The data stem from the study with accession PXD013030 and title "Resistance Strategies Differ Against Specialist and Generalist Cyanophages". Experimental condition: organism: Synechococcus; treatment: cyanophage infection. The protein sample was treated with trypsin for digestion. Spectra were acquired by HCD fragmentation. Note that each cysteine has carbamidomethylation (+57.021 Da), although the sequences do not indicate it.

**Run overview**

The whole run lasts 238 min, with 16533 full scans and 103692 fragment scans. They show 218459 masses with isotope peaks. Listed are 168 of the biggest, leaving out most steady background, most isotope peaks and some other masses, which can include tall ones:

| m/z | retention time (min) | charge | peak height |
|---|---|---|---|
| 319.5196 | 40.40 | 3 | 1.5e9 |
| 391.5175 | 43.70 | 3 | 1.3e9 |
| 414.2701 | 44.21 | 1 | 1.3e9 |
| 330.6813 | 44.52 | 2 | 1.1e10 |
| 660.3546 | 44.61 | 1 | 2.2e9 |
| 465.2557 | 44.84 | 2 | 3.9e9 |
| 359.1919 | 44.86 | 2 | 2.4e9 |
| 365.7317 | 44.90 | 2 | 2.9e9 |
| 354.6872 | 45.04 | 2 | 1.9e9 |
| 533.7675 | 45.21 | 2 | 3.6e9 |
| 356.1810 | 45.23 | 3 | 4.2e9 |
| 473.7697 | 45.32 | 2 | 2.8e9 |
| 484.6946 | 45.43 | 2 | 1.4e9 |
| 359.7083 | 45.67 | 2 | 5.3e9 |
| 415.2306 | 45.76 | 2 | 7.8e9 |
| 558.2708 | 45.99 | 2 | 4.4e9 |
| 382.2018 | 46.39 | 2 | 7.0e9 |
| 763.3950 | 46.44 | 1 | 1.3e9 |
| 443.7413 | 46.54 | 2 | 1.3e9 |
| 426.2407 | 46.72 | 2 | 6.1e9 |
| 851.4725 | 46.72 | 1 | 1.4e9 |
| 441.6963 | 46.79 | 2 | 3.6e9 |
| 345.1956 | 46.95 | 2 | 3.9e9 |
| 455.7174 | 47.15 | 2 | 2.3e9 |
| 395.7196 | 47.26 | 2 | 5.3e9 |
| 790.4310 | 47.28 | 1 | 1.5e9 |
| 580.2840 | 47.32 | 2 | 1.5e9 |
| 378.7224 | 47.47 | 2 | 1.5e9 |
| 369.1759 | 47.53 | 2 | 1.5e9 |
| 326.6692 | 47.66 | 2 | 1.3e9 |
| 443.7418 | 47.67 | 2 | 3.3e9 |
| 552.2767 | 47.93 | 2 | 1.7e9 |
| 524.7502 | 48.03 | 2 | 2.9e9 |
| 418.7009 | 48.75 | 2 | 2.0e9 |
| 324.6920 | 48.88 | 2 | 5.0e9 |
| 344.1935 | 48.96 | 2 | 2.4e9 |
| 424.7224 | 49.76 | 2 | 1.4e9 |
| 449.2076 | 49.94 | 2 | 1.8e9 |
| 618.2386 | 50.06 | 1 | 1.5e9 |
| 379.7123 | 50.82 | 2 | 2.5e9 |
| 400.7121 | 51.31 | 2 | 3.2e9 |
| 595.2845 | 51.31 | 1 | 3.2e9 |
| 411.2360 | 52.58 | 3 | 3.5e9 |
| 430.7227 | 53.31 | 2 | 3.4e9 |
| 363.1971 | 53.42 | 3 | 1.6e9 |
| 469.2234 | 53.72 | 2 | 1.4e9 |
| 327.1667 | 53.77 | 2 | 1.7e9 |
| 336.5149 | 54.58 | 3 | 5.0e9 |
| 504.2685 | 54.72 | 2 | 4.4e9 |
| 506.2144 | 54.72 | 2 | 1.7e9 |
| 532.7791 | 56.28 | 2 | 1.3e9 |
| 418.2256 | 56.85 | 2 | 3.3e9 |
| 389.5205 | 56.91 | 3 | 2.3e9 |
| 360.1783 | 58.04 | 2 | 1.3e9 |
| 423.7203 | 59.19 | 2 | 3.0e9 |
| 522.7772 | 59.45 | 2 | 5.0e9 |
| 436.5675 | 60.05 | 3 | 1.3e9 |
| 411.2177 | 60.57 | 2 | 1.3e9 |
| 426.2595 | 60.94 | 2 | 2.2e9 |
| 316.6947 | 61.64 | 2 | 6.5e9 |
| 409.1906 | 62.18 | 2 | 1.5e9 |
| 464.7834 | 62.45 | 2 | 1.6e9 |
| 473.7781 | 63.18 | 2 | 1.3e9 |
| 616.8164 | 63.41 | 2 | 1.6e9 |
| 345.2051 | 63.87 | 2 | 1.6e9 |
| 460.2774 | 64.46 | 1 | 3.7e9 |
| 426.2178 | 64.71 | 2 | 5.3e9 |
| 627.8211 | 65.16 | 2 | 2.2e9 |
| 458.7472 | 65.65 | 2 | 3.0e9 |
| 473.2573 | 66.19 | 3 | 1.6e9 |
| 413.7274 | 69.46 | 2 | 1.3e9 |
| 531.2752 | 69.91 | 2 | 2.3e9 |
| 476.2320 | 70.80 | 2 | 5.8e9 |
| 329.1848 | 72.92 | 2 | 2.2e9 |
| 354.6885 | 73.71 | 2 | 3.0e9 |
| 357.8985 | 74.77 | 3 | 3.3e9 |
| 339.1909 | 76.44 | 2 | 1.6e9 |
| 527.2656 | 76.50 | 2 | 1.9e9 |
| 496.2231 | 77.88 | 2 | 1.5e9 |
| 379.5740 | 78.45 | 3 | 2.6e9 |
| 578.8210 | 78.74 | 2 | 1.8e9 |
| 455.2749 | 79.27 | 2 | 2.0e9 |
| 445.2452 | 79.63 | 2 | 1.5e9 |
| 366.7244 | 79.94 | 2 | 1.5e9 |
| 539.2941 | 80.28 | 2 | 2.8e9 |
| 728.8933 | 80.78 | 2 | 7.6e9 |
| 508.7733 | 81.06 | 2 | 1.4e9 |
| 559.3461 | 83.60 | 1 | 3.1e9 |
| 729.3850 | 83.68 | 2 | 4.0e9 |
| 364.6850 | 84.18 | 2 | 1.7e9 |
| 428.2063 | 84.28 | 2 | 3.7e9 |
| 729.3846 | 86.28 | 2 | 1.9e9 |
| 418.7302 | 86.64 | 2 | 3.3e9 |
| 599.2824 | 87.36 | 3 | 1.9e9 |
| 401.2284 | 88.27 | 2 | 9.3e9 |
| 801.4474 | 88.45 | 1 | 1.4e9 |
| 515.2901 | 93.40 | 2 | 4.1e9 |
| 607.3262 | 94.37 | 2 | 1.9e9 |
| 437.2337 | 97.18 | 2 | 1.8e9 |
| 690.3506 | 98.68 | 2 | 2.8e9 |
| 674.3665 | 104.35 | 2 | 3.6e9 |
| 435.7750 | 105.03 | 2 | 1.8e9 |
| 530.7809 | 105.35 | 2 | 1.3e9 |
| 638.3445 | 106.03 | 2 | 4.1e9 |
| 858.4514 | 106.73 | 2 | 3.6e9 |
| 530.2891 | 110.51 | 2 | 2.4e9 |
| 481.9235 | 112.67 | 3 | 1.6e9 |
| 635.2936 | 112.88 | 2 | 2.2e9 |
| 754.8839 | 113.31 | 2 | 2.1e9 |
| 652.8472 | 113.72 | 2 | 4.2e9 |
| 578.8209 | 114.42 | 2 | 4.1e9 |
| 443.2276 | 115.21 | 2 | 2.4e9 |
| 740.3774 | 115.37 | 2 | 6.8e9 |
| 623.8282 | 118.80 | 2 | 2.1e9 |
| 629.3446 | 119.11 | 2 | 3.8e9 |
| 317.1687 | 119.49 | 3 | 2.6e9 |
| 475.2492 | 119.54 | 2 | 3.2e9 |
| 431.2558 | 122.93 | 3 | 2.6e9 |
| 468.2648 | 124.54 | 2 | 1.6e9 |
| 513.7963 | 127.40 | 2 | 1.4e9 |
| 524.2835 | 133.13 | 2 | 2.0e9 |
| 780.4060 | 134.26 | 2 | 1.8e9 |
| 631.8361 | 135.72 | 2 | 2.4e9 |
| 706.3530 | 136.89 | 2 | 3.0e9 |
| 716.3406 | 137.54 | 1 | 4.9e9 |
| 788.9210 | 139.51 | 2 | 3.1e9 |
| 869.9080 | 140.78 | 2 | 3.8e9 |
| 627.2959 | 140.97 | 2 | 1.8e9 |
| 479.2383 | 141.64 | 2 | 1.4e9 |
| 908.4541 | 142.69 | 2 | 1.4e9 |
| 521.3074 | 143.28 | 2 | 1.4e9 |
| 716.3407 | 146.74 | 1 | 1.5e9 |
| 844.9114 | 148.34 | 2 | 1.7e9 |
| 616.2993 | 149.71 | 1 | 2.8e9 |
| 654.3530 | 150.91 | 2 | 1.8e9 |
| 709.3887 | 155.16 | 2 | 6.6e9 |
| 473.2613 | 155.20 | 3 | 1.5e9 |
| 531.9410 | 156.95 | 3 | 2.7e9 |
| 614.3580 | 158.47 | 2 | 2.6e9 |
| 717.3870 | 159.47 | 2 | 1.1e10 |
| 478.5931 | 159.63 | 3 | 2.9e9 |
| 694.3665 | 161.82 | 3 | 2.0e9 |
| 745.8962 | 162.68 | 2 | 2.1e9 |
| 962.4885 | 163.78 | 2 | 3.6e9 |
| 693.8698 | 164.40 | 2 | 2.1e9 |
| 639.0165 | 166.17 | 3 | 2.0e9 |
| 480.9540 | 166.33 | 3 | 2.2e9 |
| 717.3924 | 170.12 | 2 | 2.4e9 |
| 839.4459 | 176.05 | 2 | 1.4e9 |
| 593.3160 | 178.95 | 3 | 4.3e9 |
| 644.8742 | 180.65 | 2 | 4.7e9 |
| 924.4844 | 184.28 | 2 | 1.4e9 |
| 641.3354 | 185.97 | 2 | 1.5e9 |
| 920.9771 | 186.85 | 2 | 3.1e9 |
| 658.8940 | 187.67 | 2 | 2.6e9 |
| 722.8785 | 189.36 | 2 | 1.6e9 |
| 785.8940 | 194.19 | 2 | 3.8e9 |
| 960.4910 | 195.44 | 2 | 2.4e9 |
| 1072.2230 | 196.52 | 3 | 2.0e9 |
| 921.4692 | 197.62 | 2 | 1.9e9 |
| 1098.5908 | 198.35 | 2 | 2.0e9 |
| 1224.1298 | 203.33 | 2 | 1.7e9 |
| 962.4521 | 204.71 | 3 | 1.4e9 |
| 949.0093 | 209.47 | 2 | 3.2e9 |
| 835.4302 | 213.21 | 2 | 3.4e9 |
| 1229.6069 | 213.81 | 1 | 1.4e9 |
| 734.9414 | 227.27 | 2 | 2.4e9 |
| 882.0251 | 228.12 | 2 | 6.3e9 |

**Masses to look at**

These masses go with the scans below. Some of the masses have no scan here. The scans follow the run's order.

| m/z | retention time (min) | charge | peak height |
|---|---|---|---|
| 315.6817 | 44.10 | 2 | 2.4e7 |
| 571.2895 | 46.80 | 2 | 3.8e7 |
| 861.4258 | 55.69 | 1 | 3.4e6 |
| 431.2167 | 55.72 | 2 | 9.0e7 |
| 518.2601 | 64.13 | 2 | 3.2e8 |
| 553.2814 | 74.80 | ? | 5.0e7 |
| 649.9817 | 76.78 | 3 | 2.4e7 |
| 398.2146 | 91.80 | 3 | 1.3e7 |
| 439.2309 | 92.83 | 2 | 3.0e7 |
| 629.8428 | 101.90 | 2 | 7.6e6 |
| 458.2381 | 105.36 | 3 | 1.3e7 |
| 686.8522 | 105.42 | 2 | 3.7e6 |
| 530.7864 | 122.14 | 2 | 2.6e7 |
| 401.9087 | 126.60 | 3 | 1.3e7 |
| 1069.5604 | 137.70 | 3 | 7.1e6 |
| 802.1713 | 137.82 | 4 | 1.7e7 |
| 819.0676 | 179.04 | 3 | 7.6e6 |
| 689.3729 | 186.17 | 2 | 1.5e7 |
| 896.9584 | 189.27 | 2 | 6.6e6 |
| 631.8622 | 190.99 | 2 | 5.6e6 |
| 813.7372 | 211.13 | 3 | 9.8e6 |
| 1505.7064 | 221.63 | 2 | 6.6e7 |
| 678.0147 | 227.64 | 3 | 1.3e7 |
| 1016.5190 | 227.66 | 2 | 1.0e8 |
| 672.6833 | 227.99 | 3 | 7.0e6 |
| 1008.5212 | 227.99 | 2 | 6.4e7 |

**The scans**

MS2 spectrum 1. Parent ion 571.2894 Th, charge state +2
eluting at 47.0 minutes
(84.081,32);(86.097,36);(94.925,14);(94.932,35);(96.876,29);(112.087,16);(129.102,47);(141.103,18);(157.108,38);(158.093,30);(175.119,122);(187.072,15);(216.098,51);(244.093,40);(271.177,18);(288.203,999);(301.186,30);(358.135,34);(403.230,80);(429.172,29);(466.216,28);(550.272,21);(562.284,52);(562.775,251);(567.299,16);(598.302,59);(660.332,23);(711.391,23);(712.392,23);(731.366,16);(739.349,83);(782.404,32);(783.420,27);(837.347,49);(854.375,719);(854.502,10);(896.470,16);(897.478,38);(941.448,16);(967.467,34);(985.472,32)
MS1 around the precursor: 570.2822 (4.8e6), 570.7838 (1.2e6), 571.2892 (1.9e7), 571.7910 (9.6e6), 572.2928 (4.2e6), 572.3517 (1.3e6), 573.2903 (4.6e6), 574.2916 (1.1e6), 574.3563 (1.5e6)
Fragment ions: 175.12 [y1+ +R], 288.20 [y2+ +L], 403.23 [y3+ +D], 985.47 [y9+], 567.30 [b5+], 739.35 [b7+ +GD], 854.38 [b8+ +D], 967.47 [b9+ +L], 157.11 [y1-H2O+], 158.09 [y1-NH3+], 271.18 [y2-NH3+], 550.27 [b5-NH3+], 837.35 [b8-NH3+], 562.28 [parent-H2O++], 562.78 [parent-NH3++], 429.17 [QQGD internal], 86.10 [imm L/I], 112.09 [imm R-NH3]
Ranking: {"RGPQQGDDLR": "99%"}

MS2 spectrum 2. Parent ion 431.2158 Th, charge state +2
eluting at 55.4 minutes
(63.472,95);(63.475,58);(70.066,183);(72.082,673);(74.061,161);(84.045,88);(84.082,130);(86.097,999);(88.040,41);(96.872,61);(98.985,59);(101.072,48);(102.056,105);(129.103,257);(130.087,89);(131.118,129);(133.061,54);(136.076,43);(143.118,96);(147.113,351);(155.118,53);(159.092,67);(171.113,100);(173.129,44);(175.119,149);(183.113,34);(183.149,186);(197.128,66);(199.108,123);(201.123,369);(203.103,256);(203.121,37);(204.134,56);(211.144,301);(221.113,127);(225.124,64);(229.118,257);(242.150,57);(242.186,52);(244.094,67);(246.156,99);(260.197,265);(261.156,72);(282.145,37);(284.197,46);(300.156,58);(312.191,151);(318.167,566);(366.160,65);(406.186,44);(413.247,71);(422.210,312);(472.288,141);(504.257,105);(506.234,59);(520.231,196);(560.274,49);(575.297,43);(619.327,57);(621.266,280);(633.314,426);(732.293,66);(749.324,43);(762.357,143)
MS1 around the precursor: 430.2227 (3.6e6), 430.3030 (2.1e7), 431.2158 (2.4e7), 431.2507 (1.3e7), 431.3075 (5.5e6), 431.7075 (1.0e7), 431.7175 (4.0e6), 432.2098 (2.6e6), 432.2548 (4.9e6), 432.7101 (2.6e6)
Fragment ions: 175.12 [y1+ +R], 246.16 [y2+ +A], 406.19 [y3+ +C], 520.23 [y4+ +N], 633.31 [y5+ +I], 762.36 [y6+ +E], 229.12 [b2+ +VE], 201.12 [a2+], 422.21 [parent-H2O++], 72.08 [imm V], 84.05 [imm E-H2O], 86.10 [imm L/I], 102.06 [imm E]
Ranking: {"VEINCAR": "99%"}

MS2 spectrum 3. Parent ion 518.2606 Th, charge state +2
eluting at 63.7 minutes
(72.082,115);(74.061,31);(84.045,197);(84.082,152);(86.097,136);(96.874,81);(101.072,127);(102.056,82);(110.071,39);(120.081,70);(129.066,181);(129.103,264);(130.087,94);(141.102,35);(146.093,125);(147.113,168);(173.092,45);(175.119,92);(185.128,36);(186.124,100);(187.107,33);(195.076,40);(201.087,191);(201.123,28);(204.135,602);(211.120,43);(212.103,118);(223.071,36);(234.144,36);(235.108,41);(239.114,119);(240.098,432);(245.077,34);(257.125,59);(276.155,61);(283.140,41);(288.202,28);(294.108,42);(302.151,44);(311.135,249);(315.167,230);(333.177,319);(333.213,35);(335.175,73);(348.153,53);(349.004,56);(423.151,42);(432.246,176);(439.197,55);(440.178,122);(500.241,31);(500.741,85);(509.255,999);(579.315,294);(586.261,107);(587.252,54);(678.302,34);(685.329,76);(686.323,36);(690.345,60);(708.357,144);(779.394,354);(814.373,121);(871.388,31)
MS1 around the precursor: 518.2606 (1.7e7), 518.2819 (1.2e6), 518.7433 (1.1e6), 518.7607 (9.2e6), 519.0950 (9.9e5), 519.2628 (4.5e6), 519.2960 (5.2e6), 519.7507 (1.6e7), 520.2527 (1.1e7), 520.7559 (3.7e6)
Fragment ions: 147.11 [y1+ +K], 204.14 [y2+ +G], 333.18 [y3+ +E], 432.25 [y4+ +V], 579.32 [y5+ +F], 708.36 [y6+ +E], 779.39 [y7+ +A], 257.13 [b2+ +QQ], 129.10 [y1-H2O+], 130.09 [y1-NH3+], 186.12 [y2-H2O+], 187.11 [y2-NH3+], 315.17 [y3-H2O+], 690.35 [y6-H2O+], 239.11 [b2-H2O+], 240.10 [b2-NH3+], 311.14 [b3-NH3+], 439.20 [b4-H2O+], 440.18 [b4-NH3+], 586.26 [b5-H2O+], 587.25 [b5-NH3+], 685.33 [b6-H2O+], 814.37 [b7-H2O+], 871.39 [b8-H2O+], 101.07 [a1+], 509.26 [parent-H2O++], 173.09 [AE-CO internal], 201.09 [AE internal], 348.15 [AEF internal], 72.08 [imm V], 84.05 [imm E-H2O], 84.08 [imm K-NH3], 102.06 [imm E], 120.08 [imm F]
Ranking: {"QQAEFVEGK": "99%"}

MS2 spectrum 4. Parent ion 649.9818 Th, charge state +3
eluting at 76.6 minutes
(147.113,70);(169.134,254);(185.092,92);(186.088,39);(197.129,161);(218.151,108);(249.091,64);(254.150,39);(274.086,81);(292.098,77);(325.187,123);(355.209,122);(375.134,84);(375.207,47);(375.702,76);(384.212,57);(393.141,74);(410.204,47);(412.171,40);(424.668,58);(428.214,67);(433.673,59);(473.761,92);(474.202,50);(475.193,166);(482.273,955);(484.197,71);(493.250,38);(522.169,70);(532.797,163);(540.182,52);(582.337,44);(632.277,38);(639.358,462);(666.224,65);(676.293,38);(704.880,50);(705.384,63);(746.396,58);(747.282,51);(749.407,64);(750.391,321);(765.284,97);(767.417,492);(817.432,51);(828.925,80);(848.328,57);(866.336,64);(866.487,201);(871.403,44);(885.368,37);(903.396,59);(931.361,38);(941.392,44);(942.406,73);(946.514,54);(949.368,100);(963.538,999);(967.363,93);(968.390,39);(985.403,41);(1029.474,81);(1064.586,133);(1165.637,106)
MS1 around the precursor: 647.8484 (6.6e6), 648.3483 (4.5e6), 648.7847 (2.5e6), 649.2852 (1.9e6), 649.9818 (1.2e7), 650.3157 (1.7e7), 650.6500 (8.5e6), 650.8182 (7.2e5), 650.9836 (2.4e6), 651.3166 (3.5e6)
Fragment ions: 147.11 [y1+ +K], 218.15 [y2+ +A], 355.21 [y3+ +H], 582.34 [y5+ +NL], 639.36 [y6+ +G], 767.42 [y7+ +Q], 384.21 [y7++], 866.49 [y8+ +V], 963.54 [y9+ +P], 482.27 [y9++], 1064.59 [y10+ +T], 532.80 [y10++], 1165.64 [y11+ +T], 704.88 [y14++ +GSV], 828.93 [y16++ +TM(ox)], 292.10 [b3+ +GSM(ox)], 393.14 [b4+ +T], 540.18 [b5+ +M(ox)], 985.40 [b10+], 750.39 [y7-NH3+], 375.70 [y7-NH3++], 946.51 [y9-NH3+], 473.76 [y9-NH3++], 274.09 [b3-H2O+], 375.13 [b4-H2O+], 522.17 [b5-H2O+], 666.22 [b7-H2O+], 866.34 [b9-H2O+], 169.13 [PV-CO internal], 186.09 [QG internal], 197.13 [PV internal], 249.09 [M(ox)T internal], 325.19 [PVQ internal], 705.38 [y14++ isotope]
Ranking: {"GSM(ox)TM(ox)GSVTTPVQGNLHAK": "99%"}

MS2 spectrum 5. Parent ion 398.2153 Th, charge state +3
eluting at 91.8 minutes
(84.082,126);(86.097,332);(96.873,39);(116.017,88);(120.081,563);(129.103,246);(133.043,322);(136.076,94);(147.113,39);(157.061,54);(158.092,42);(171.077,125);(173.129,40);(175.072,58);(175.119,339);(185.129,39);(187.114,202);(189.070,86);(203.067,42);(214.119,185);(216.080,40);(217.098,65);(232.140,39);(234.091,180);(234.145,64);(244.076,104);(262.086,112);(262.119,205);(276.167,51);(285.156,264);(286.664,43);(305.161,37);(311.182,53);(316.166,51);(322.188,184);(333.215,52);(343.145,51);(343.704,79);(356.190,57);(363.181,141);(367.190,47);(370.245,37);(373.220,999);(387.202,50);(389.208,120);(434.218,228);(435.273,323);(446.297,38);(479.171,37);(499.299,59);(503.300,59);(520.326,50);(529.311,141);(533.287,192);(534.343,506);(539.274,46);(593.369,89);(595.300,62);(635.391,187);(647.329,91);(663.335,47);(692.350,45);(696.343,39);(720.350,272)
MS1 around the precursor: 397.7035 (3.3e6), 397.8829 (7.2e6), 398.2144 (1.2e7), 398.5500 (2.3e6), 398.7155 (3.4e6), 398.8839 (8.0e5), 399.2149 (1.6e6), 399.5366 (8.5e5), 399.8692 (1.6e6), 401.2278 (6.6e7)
Fragment ions: 175.12 [y1+ +R], 276.17 [y2+ +T], 373.22 [y3+ +P], 187.11 [y3++], 529.31 [y5+ +GV], 503.30 [b5+], 663.34 [b6+ +C], 720.35 [b7+ +G], 158.09 [y1-NH3+], 356.19 [y3-NH3+], 262.12 [GGF internal], 84.08 [imm K-NH3], 86.10 [imm L/I], 120.08 [imm F], 133.04 [imm C(cam)]
Ranking: {"KIGGFCGVPTR via the M+1 peak": "99%"}

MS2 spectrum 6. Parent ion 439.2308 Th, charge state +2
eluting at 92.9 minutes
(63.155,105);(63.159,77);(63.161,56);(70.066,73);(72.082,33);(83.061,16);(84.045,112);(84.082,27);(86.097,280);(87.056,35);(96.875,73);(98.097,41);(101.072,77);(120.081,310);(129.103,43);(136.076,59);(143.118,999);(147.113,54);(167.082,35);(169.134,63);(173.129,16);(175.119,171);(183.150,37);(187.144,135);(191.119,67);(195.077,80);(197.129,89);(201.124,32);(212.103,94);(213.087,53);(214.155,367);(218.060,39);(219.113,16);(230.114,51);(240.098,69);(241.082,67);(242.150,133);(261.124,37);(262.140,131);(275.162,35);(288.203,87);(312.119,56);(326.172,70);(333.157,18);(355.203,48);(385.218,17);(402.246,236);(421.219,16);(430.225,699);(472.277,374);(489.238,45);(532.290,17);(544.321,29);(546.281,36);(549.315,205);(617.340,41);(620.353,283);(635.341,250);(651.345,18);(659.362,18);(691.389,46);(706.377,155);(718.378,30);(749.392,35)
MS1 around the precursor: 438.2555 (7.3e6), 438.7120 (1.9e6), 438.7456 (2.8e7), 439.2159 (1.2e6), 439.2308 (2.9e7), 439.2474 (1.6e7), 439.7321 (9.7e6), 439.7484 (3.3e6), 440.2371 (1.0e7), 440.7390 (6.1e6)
Fragment ions: 175.12 [y1+ +R], 288.20 [y2+ +L], 402.25 [y3+ +N], 549.32 [y4+ +F], 275.16 [y4++], 620.35 [y5+ +A], 749.39 [y6+ +E], 385.22 [y3-NH3+], 532.29 [y4-NH3+], 240.10 [b2-H2O+], 241.08 [b2-NH3+], 312.12 [b3-NH3+], 101.07 [a1+], 230.11 [a2+], 430.23 [parent-H2O++], 333.16 [AFN internal], 84.05 [imm E-H2O], 86.10 [imm L/I], 87.06 [imm N], 120.08 [imm F]
Ranking: {"QEAFNLR": "99%"}

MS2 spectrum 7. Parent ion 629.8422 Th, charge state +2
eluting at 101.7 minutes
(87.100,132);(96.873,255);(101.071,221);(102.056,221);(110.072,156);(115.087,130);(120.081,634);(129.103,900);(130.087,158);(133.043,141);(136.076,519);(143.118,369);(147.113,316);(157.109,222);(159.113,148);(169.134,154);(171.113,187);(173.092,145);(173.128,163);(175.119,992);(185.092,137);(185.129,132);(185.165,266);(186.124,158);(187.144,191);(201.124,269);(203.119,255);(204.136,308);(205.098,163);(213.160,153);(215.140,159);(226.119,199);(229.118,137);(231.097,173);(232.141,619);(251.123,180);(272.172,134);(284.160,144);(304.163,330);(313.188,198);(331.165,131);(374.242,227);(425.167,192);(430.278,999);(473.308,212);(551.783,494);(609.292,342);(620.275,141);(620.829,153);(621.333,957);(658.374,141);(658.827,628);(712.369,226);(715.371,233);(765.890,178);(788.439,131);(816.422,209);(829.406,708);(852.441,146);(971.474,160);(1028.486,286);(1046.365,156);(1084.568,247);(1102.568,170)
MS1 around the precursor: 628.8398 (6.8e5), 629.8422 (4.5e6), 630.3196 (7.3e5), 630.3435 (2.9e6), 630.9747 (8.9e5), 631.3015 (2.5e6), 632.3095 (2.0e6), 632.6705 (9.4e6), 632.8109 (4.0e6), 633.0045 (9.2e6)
Fragment ions: 175.12 [y1+ +R], 430.28 [y4+ +AAL], 1102.57 [y10+], 551.78 [y10++], 829.41 [b7+], 971.47 [b9+ +AA], 1084.57 [b10+ +L], 157.11 [y1-H2O+], 620.83 [parent-H2O++], 621.33 [parent-NH3++], 102.06 [imm E]
Ranking: {"RSVEEIDAALR": "90%"}

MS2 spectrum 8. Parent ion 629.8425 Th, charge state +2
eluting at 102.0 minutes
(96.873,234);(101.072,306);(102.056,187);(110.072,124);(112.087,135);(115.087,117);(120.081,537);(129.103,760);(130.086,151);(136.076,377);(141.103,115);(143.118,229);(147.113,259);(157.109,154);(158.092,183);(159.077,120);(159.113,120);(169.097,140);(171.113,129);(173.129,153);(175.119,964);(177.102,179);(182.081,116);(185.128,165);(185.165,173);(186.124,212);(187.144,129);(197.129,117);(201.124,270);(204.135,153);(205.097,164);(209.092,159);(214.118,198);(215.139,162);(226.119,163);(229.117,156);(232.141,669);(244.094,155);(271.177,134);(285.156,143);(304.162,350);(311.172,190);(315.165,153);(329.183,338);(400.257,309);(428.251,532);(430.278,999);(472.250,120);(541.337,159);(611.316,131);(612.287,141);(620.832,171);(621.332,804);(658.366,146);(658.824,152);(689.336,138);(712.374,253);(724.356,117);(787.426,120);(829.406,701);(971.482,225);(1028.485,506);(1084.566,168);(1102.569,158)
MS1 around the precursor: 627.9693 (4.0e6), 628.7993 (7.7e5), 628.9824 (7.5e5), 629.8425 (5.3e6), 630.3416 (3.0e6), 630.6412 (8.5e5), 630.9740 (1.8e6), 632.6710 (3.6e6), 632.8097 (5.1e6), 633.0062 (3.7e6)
The same precursor as scan 7 and at about the same time. Shared peaks include that scan's b7+, b9+, b10+, y1+, y4+ and y10+.
Fragment ions: 175.12 [y1+ +R], 430.28 [y4+ +AAL], 787.43 [y7+ +EID], 1102.57 [y10+ +SVE], 472.25 [b4+], 829.41 [b7+ +EID], 971.48 [b9+ +AA], 1084.57 [b10+ +L], 157.11 [y1-H2O+], 158.09 [y1-NH3+], 271.18 [y2-NH3+], 620.83 [parent-H2O++], 621.33 [parent-NH3++], 102.06 [imm E], 112.09 [imm R-NH3]
Ranking: {"RSVEEIDAALR": "99%"}

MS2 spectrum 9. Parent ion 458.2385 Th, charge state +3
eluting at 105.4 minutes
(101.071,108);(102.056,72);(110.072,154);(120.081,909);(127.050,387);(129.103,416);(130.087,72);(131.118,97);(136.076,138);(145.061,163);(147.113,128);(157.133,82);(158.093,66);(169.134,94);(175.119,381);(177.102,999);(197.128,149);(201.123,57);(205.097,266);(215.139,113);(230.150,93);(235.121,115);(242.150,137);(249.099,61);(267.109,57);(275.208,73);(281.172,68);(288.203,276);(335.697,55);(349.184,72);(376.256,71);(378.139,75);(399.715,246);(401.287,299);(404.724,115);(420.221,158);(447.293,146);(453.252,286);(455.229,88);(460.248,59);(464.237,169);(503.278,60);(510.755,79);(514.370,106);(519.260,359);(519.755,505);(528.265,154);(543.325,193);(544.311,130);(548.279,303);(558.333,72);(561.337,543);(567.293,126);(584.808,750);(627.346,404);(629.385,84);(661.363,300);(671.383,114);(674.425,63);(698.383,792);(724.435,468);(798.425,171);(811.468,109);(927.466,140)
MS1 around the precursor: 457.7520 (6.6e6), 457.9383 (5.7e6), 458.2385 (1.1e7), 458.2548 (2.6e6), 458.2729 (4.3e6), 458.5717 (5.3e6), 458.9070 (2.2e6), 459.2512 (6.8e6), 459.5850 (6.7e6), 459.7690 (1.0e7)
Fragment ions: 175.12 [y1+ +R], 349.18 [y3+ +SS], 420.22 [y4+ +A], 548.28 [y5+ +Q], 661.36 [y6+ +L], 798.43 [y7+ +H], 399.72 [y7++], 927.47 [y8+ +E], 464.24 [y8++], 528.27 [y9++ +Q], 584.81 [y10++ +L], 205.10 [b2+ +GF], 158.09 [y1-NH3+], 455.23 [y8-H2O++], 519.26 [y9-H2O++], 519.76 [y9-NH3++], 177.10 [a2+], 242.15 [LQ internal], 249.10 [EH-H2O internal], 267.11 [EH internal], 101.07 [imm Q], 102.06 [imm E], 110.07 [imm H], 120.08 [imm F]
Ranking: {"GFLQEHLQASSR": "99%"}

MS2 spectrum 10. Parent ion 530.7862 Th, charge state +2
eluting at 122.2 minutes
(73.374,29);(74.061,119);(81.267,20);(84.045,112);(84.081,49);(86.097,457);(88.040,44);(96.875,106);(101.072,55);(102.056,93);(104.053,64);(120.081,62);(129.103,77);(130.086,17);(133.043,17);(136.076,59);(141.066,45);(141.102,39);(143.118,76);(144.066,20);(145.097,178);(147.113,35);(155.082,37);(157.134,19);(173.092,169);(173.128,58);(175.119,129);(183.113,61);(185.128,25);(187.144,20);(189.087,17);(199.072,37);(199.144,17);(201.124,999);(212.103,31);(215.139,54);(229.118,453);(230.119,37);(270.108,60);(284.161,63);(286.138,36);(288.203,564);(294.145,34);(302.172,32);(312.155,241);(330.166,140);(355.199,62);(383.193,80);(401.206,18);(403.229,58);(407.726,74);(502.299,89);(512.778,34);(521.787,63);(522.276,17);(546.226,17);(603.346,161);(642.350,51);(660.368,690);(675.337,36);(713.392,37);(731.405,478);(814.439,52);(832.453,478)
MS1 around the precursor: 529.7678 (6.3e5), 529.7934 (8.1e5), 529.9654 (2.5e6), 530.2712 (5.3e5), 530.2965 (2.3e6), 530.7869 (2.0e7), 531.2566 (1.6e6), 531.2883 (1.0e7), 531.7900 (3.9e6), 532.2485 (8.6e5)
Fragment ions: 175.12 [y1+ +R], 288.20 [y2+ +L], 403.23 [y3+ +D], 502.30 [y4+ +V], 603.35 [y5+ +T], 660.37 [y6+ +G], 731.41 [y7+ +A], 832.45 [y8+ +T], 229.12 [b2+ +DL], 330.17 [b3+ +T], 401.21 [b4+ +A], 713.39 [y7-H2O+], 814.44 [y8-H2O+], 407.73 [y8-H2O++], 312.16 [b3-H2O+], 383.19 [b4-H2O+], 88.04 [a1+], 201.12 [a2+], 522.28 [parent-NH3++], 145.10 [TA-CO internal], 155.08 [TA-H2O internal], 173.09 [TA internal], 187.14 [LT-CO internal], 215.14 [LT internal], 74.06 [imm T], 86.10 [imm L/I]
Ranking: {"DLTAGTVDLR": "99%"}

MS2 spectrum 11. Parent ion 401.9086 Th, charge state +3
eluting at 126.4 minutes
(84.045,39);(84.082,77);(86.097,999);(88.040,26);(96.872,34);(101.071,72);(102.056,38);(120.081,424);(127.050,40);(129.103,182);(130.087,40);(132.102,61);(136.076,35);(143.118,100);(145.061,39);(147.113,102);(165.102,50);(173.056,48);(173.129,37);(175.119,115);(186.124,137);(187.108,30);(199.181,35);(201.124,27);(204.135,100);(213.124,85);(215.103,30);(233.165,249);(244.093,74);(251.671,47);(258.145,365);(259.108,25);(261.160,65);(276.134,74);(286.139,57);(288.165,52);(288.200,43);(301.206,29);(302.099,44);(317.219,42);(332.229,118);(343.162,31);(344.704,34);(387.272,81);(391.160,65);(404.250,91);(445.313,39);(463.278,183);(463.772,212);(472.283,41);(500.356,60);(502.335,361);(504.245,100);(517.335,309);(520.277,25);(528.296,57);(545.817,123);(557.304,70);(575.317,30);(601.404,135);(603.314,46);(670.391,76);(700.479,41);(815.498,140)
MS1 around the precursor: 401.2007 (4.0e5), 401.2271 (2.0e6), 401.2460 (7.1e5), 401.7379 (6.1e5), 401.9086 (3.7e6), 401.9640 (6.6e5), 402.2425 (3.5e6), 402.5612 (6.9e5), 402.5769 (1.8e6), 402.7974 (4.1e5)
Fragment ions: 147.11 [y1+ +K], 317.22 [y3+ +VA], 445.31 [y4+ +K], 301.21 [y5++ +R], 700.48 [y6+ +V], 815.50 [y7+ +D], 201.12 [b2+ +IS], 528.30 [b10++], 129.10 [y1-H2O+], 130.09 [y1-NH3+], 173.13 [a2+], 302.10 [ADD internal], 84.08 [imm K-NH3], 86.10 [imm L/I], 88.04 [imm D]
Ranking: {"ISADDVRKVAK via the M+2 peak": "75%", "something else": "25%"}

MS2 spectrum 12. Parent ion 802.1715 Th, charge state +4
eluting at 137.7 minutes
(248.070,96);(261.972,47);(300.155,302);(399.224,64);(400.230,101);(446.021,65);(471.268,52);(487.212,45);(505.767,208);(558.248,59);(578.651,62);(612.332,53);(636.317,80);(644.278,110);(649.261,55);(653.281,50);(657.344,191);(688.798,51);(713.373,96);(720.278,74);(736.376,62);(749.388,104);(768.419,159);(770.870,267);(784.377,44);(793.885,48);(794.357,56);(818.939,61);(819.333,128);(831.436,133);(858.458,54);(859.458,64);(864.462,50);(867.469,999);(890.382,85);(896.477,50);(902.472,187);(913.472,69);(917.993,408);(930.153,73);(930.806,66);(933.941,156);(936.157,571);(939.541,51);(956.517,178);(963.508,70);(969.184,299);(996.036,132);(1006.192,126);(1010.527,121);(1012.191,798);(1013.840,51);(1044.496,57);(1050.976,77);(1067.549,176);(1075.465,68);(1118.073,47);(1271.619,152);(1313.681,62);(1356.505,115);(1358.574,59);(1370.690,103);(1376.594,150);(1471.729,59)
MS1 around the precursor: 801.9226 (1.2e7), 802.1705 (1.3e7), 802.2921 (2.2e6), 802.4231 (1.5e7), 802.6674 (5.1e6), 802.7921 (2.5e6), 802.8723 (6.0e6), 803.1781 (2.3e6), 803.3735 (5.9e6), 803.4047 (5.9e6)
Fragment ions: 400.23 [y3+ +PQR], 471.27 [y4+ +A], 939.54 [y8+], 768.42 [y13++], 818.94 [y14++ +T], 867.47 [y15++ +P], 578.65 [y15+++], 917.99 [y16++ +T], 612.33 [y16+++], 996.04 [y18++ +GV], 1118.07 [y20++ +ED], 864.46 [y23+++ +VTR], 902.47 [y24+++ +N], 936.16 [y25+++ +T], 969.18 [y26+++ +V], 1012.19 [y27+++ +E], 300.16 [b3+ +AVE], 399.22 [b4+ +V], 1271.62 [b12+], 636.32 [b12++], 1370.69 [b13+ +V], 1471.73 [b14+ +T], 736.38 [b14++], 831.44 [b23+++], 858.46 [y15-H2O++], 1067.55 [b20-NH3++]
Ranking: {"AVEVTNVTREDGVTPTPVREDILNQAPQR via the M+1 peak": "99%"}

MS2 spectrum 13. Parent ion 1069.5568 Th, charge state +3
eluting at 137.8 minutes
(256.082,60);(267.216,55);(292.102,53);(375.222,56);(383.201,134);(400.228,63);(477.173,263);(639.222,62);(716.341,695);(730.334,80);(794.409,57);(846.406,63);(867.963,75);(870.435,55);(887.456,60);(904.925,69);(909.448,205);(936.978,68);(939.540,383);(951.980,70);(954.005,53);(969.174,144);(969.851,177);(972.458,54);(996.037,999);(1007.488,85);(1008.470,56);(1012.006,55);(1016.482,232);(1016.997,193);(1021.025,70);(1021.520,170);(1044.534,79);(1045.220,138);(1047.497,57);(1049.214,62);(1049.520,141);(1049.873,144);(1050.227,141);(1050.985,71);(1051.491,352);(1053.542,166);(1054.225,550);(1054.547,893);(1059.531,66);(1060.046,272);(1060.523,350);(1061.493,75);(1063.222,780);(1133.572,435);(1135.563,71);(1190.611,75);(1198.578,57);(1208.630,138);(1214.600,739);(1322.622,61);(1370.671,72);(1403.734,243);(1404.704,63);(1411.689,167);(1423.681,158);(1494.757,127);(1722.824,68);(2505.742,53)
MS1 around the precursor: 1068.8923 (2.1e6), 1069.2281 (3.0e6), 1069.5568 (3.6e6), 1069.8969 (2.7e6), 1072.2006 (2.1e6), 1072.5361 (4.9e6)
Fragment ions: 400.23 [y3+ +PQR], 939.54 [y8+], 1054.55 [y9+ +D], 996.04 [y18++], 1053.54 [y19++ +D], 1403.73 [y25++], 969.17 [y26+++ +V], 1214.60 [b11+], 1370.67 [b13+ +GV], 1133.57 [b21++], 383.20 [y3-NH3+], 1044.53 [y19-H2O++], 1063.22 [parent-NH3+++]
Ranking: {"AVEVTNVTREDGVTPTPVREDILNQAPQR via the M+2 peak": "90%"}

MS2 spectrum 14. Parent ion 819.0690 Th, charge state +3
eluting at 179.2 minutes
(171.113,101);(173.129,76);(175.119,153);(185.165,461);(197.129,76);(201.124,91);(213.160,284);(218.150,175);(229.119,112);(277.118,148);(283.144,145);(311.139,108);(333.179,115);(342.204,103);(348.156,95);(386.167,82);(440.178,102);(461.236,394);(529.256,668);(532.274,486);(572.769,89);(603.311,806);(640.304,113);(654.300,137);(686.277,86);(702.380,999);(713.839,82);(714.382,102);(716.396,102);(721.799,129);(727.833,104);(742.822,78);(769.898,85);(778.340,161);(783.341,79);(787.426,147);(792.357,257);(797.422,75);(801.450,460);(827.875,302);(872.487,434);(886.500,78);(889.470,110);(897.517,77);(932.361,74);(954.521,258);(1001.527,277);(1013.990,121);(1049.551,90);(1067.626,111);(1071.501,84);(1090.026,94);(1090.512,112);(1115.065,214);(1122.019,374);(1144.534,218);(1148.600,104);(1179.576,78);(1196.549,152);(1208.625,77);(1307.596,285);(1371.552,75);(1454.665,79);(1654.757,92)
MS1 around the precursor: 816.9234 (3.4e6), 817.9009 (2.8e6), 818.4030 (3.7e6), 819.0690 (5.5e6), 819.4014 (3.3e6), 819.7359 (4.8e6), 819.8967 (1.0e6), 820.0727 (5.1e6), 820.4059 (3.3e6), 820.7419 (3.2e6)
Fragment ions: 218.15 [y2+ +AK], 333.18 [y3+ +D], 461.24 [y5+ +GA], 532.27 [y6+ +A], 603.31 [y7+ +A], 702.38 [y8+ +V], 801.45 [y9+ +V], 872.49 [y10+ +A], 1001.53 [y11+ +E], 1148.60 [y12+ +F], 1013.99 [y19++], 1071.50 [y20++ +D], 1122.02 [y21++ +T], 213.16 [b2+ +VL], 714.38 [b6+], 1144.53 [b10+], 572.77 [b10++], 1307.60 [b11+ +Y], 654.30 [b11++], 1454.67 [b12+ +F], 727.83 [b12++], 792.36 [b13++ +E], 1654.76 [b14+ +A], 827.88 [b14++], 201.12 [y2-NH3+], 1090.03 [y21-CH4SO++], 185.17 [a2+], 171.11 [AV internal], 277.12 [FE internal], 283.14 [YF-CO internal], 311.14 [YF internal], 348.16 [FEA internal]
Ranking: {"VLTDERPM(ox)ADYFEAVVAAGADAK": "99%"}

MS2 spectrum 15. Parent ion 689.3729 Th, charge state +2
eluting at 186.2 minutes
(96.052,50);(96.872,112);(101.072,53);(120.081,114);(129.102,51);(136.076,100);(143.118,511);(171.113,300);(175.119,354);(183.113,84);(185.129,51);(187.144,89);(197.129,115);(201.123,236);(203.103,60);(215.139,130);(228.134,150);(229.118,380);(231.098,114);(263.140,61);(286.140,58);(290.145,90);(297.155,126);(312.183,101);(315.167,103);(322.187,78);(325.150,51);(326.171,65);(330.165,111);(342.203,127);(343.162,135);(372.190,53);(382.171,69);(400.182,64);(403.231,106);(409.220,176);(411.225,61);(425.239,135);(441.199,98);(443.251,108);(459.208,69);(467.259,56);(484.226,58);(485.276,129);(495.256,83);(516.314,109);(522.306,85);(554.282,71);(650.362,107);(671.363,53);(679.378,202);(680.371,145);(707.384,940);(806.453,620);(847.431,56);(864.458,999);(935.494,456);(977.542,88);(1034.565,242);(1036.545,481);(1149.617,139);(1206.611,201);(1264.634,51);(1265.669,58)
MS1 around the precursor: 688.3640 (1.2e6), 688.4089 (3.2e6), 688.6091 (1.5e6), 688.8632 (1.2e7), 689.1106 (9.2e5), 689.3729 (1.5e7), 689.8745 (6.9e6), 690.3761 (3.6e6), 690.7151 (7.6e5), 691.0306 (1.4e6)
Fragment ions: 175.12 [y1+ +R], 322.19 [y2+ +F], 409.22 [y3+ +S], 522.31 [y4+ +L], 650.36 [y5+ +Q], 707.38 [y6+ +G], 806.45 [y7+ +V], 935.49 [y8+ +E], 1036.55 [y9+ +T], 1149.62 [y10+ +L], 229.12 [b2+ +LD], 342.20 [b3+ +L], 443.25 [b4+ +T], 671.36 [b6+ +EV], 425.24 [b4-H2O+], 554.28 [b5-H2O+], 201.12 [a2+], 680.37 [parent-H2O++], 187.14 [LT-CO internal], 197.13 [LT-H2O internal], 203.10 [TE-CO internal], 215.14 [LT internal], 231.10 [TE internal], 286.14 [EVG internal], 330.17 [DLT internal], 459.21 [DLTE internal], 101.07 [imm Q], 120.08 [imm F]
Ranking: {"LDLTEVGQLSFR": "99%"}

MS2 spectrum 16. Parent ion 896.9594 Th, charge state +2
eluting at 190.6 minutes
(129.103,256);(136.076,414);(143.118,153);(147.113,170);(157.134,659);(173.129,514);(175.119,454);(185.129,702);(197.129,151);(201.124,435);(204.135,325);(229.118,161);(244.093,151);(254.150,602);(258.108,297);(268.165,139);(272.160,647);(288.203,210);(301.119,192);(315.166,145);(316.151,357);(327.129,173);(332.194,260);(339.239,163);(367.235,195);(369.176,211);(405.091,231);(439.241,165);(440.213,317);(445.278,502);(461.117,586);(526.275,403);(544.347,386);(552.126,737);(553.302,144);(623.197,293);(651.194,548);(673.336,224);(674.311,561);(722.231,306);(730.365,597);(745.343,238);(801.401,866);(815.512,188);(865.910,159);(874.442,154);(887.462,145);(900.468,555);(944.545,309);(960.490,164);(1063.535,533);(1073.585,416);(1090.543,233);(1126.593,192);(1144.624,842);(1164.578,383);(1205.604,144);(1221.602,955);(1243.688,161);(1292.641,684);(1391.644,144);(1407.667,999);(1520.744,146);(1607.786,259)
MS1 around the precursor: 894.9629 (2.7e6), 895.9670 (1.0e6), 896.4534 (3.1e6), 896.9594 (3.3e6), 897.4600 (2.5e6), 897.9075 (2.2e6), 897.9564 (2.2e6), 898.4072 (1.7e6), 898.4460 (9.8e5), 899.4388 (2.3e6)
Fragment ions: none
Ranking: not identified

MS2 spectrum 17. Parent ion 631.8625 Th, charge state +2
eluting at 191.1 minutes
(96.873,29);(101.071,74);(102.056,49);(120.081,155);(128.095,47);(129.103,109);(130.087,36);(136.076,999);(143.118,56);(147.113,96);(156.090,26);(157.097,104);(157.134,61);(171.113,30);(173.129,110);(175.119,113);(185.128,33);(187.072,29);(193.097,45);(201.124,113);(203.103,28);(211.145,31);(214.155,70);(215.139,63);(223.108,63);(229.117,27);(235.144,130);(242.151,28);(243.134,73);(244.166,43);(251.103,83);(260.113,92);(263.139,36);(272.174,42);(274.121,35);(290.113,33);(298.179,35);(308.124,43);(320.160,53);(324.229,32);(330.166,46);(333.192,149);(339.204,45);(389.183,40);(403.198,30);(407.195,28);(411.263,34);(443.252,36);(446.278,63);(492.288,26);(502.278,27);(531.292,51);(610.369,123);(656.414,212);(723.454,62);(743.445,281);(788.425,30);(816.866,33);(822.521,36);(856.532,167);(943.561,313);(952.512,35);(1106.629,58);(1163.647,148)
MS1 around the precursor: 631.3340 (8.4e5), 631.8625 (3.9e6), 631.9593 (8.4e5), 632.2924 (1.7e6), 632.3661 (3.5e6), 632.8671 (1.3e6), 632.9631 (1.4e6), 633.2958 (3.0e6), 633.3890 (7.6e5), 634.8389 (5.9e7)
Fragment ions: 147.11 [y1+ +K], 333.19 [y2+ +W], 446.28 [y3+ +L], 656.41 [y5+ +PL], 743.45 [y6+ +S], 856.53 [y7+ +L], 943.56 [y8+ +S], 1106.63 [y9+ +Y], 1163.65 [y10+ +G], 157.10 [b2+ +VG], 320.16 [b3+ +Y], 407.20 [b4+ +S], 130.09 [y1-NH3+], 389.18 [b4-H2O+], 129.10 [a2+], 173.13 [SL-CO internal], 201.12 [SL internal], 211.15 [PL internal], 223.11 [YS-CO internal], 251.10 [YS internal], 290.11 [GYS-H2O internal], 308.12 [GYS internal], 324.23 [PLL internal], 411.26 [LSPL internal], 136.08 [imm Y]
Ranking: {"VGYSLSPLLWK": "99%"}

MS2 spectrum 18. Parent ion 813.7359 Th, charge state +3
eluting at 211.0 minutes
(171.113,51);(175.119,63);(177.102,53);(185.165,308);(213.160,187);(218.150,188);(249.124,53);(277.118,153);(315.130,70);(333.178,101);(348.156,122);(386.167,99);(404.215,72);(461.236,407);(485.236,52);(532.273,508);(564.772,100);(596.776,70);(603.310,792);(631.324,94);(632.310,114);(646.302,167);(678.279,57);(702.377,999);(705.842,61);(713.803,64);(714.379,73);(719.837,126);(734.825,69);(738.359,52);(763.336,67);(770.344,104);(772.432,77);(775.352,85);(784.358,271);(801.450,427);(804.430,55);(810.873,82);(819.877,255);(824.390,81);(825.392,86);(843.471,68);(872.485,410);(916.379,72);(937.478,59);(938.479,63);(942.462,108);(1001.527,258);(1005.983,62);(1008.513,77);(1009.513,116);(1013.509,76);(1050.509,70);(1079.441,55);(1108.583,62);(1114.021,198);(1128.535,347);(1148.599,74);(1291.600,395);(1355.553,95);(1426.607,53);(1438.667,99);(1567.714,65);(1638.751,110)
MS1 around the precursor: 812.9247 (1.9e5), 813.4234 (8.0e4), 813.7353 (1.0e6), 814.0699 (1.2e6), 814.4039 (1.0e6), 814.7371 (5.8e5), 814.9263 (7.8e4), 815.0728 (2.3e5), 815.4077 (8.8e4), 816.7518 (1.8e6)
Compared with scan 14, this peptide measures about 16.00 Da lighter. Recurring here: that scan's y5+, y6+, y7+, y8+, y9+, y10+, y11+ and y12+. Moved by the same mass, divided by the ion's charge: scan 14's b10+ to 1128.54, b10++ to 564.77, b11+ to 1291.60, b11++ to 646.30, b12+ to 1438.67.
Fragment ions: 218.15 [y2+ +AK], 333.18 [y3+ +D], 404.22 [y4+ +A], 461.24 [y5+ +G], 532.27 [y6+ +A], 603.31 [y7+ +A], 702.38 [y8+ +V], 801.45 [y9+ +V], 872.49 [y10+ +A], 1001.53 [y11+ +E], 1148.60 [y12+ +F], 1005.98 [y19++], 1114.02 [y21++ +TD], 213.16 [b2+ +VL], 714.38 [b6+], 1013.51 [b9+ +PMA], 1128.54 [b10+ +D], 564.77 [b10++], 1291.60 [b11+ +Y], 646.30 [b11++], 1438.67 [b12+ +F], 719.84 [b12++], 1567.71 [b13+ +E], 784.36 [b13++], 1638.75 [b14+ +A], 819.88 [b14++], 775.35 [b13-H2O++], 810.87 [b14-H2O++], 185.17 [a2+], 171.11 [AV internal], 249.12 [FE-CO internal], 277.12 [FE internal], 315.13 [AGAD internal], 348.16 [FEA internal]
Ranking: {"VLTDERPMADYFEAVVAAGADAK": "99%"}

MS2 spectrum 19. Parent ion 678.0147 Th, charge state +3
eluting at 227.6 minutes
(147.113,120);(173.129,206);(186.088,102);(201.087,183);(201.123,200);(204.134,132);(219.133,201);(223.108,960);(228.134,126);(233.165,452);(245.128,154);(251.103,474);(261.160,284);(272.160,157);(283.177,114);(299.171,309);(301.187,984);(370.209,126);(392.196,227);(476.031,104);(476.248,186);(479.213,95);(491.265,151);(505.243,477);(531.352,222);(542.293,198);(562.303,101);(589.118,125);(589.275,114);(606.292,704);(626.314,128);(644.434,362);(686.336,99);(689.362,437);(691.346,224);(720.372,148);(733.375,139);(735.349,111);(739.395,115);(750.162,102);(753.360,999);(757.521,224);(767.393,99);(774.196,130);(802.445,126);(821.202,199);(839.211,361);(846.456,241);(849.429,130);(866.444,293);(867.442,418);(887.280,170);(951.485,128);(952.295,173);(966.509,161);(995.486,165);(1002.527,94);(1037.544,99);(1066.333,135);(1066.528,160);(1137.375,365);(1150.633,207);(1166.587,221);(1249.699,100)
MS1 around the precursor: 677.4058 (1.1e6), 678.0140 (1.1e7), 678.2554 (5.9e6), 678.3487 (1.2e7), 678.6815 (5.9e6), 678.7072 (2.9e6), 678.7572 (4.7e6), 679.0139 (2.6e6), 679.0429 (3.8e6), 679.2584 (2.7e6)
Fragment ions: 147.11 [y1+ +K], 204.13 [y2+ +G], 301.19 [y3+ +P], 505.24 [y5+ +GM(ox)], 606.29 [y6+ +T], 753.36 [y7+ +F], 866.44 [y8+ +I], 995.49 [y9+ +E], 1066.53 [y10+ +A], 261.16 [b2+ +FL], 476.25 [b4+ +SQ], 720.37 [b6+ +PF], 867.44 [b7+ +F], 966.51 [b8+ +V], 1037.54 [b9+ +A], 1166.59 [b10+ +E], 283.18 [y3-H2O+], 542.29 [y6-CH4SO+], 689.36 [y7-CH4SO+], 735.35 [y7-H2O+], 802.45 [y8-CH4SO+], 1002.53 [y10-CH4SO+], 849.43 [b7-H2O+], 233.17 [a2+], 173.13 [LS-CO internal], 201.09 [AE internal], 201.12 [LS internal], 245.13 [PF internal], 392.20 [PFF internal], 491.27 [PFFV internal], 562.30 [PFFVA internal], 691.35 [PFFVAE internal]
Ranking: {"FLSQPFFVAEIFTGM(ox)PGK": "99%"}

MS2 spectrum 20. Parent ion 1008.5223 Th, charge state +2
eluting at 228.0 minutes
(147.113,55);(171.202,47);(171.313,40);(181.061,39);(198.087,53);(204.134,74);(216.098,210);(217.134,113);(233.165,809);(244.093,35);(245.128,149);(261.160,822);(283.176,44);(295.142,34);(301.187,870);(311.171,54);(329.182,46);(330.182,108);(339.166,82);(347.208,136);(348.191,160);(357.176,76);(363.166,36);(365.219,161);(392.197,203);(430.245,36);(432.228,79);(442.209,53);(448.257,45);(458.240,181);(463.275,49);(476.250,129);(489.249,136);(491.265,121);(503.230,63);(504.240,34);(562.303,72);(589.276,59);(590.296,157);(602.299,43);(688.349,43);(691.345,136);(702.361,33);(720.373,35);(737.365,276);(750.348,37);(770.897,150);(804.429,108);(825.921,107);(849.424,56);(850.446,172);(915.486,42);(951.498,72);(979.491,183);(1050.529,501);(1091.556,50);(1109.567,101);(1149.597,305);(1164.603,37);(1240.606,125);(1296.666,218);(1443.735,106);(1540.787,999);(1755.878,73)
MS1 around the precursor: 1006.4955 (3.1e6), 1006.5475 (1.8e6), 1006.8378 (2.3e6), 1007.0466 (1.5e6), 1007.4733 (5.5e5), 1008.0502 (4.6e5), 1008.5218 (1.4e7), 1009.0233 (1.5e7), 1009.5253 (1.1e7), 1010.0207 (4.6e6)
Against scan 19, this peptide measures about 15.99 Da lighter. The peaks in common include scan 19's b2+, b4+, b6+, y1+, y2+ and y3+. Shifted by that mass: scan 19's y5+ to 489.25, y6+ to 590.30, y7+ to 737.37, y8+ to 850.45, y9+ to 979.49.
Fragment ions: 147.11 [y1+ +K], 204.13 [y2+ +G], 301.19 [y3+ +P], 432.23 [y4+ +M], 489.25 [y5+ +G], 590.30 [y6+ +T], 737.37 [y7+ +F], 850.45 [y8+ +I], 979.49 [y9+ +E], 1050.53 [y10+ +A], 1149.60 [y11+ +V], 1296.67 [y12+ +F], 1443.74 [y13+ +F], 1540.79 [y14+ +P], 770.90 [y14++], 1755.88 [y16+ +SQ], 261.16 [b2+ +FL], 348.19 [b3+ +S], 476.25 [b4+ +Q], 720.37 [b6+ +PF], 283.18 [y3-H2O+], 825.92 [y15-H2O++], 330.18 [b3-H2O+], 458.24 [b4-H2O+], 702.36 [b6-H2O+], 849.42 [b7-H2O+], 233.17 [a2+], 448.26 [a4+], 198.09 [SQ-H2O internal], 216.10 [SQ internal], 217.13 [PF-CO internal], 245.13 [PF internal], 295.14 [FF internal], 311.17 [LSQ-H2O internal], 329.18 [LSQ internal], 392.20 [PFF internal], 491.27 [PFFV internal], 562.30 [PFFVA internal], 691.35 [PFFVAE internal]
Ranking: {"FLSQPFFVAEIFTGMPGK": "99%"}

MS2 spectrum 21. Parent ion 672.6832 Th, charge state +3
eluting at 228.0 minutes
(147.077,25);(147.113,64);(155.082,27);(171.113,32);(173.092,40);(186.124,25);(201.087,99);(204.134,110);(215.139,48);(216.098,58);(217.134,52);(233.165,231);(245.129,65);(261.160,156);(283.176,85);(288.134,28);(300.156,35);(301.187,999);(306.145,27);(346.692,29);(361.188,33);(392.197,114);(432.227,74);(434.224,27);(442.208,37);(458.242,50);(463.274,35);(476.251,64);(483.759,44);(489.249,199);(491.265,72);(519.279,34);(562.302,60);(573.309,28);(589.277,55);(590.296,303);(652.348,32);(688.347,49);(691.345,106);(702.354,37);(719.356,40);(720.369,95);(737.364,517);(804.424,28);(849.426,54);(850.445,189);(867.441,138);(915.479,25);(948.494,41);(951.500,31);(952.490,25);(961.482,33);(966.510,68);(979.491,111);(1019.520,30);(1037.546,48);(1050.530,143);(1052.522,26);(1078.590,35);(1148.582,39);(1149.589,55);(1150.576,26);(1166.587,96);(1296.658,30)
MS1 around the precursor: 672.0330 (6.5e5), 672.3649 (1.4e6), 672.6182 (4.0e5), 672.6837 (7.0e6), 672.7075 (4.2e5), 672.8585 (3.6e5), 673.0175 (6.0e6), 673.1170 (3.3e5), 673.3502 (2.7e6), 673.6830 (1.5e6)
The same neutral mass as scan 20, in a different charge state and at about the same time. Recurring here: that scan's y5+, y6+, y7+, y8+, y9+, y10+, y11+ and y12+.
Fragment ions: 147.11 [y1+ +K], 204.13 [y2+ +G], 301.19 [y3+ +P], 432.23 [y4+ +M], 489.25 [y5+ +G], 245.13 [y5++], 590.30 [y6+ +T], 737.36 [y7+ +F], 850.45 [y8+ +I], 979.49 [y9+ +E], 1050.53 [y10+ +A], 1149.59 [y11+ +V], 1296.66 [y12+ +F], 261.16 [b2+ +FL], 476.25 [b4+ +SQ], 573.31 [b5+ +P], 720.37 [b6+ +F], 867.44 [b7+ +F], 966.51 [b8+ +V], 1037.55 [b9+ +A], 1166.59 [b10+ +E], 186.12 [y2-H2O+], 283.18 [y3-H2O+], 719.36 [y7-H2O+], 961.48 [y9-H2O+], 458.24 [b4-H2O+], 849.43 [b7-H2O+], 948.49 [b8-H2O+], 1148.58 [b10-H2O+], 233.17 [a2+], 155.08 [PG internal], 171.11 [VA internal], 173.09 [AE-CO internal], 201.09 [AE internal], 216.10 [SQ internal], 288.13 [FTG-H2O internal], 300.16 [VAE internal], 306.15 [FTG internal], 392.20 [PFF internal], 491.27 [PFFV internal], 562.30 [PFFVA internal], 691.35 [PFFVAE internal]
Ranking: {"FLSQPFFVAEIFTGMPGK": "99%"}

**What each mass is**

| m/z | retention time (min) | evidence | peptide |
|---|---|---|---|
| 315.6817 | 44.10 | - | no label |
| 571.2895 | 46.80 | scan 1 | RGPQQGDDLR |
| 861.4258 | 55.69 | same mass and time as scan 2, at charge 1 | VEINCAR |
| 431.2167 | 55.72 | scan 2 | VEINCAR |
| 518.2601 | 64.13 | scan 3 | QQAEFVEGK |
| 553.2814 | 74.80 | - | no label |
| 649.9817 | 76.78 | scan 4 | GSM(ox)TM(ox)GSVTTPVQGNLHAK |
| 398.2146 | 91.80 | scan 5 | KIGGFCGVPTR via the M+1 peak |
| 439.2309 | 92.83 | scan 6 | QEAFNLR |
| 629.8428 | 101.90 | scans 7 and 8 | RSVEEIDAALR |
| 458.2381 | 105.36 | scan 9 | GFLQEHLQASSR |
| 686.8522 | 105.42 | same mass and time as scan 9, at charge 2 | GFLQEHLQASSR |
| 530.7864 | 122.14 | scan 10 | DLTAGTVDLR |
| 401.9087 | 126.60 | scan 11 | ISADDVRKVAK via the M+2 peak (uncertain) |
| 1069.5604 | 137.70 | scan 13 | AVEVTNVTREDGVTPTPVREDILNQAPQR via the M+2 peak |
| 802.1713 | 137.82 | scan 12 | AVEVTNVTREDGVTPTPVREDILNQAPQR via the M+1 peak |
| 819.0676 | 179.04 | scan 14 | VLTDERPM(ox)ADYFEAVVAAGADAK |
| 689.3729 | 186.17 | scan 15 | LDLTEVGQLSFR |
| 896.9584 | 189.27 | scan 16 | no label |
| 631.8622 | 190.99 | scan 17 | VGYSLSPLLWK |
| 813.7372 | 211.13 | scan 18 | VLTDERPMADYFEAVVAAGADAK |
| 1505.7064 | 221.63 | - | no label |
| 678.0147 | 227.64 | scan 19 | FLSQPFFVAEIFTGM(ox)PGK |
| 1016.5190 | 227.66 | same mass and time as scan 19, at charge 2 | FLSQPFFVAEIFTGM(ox)PGK |
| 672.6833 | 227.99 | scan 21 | FLSQPFFVAEIFTGMPGK |
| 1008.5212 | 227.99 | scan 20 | FLSQPFFVAEIFTGMPGK |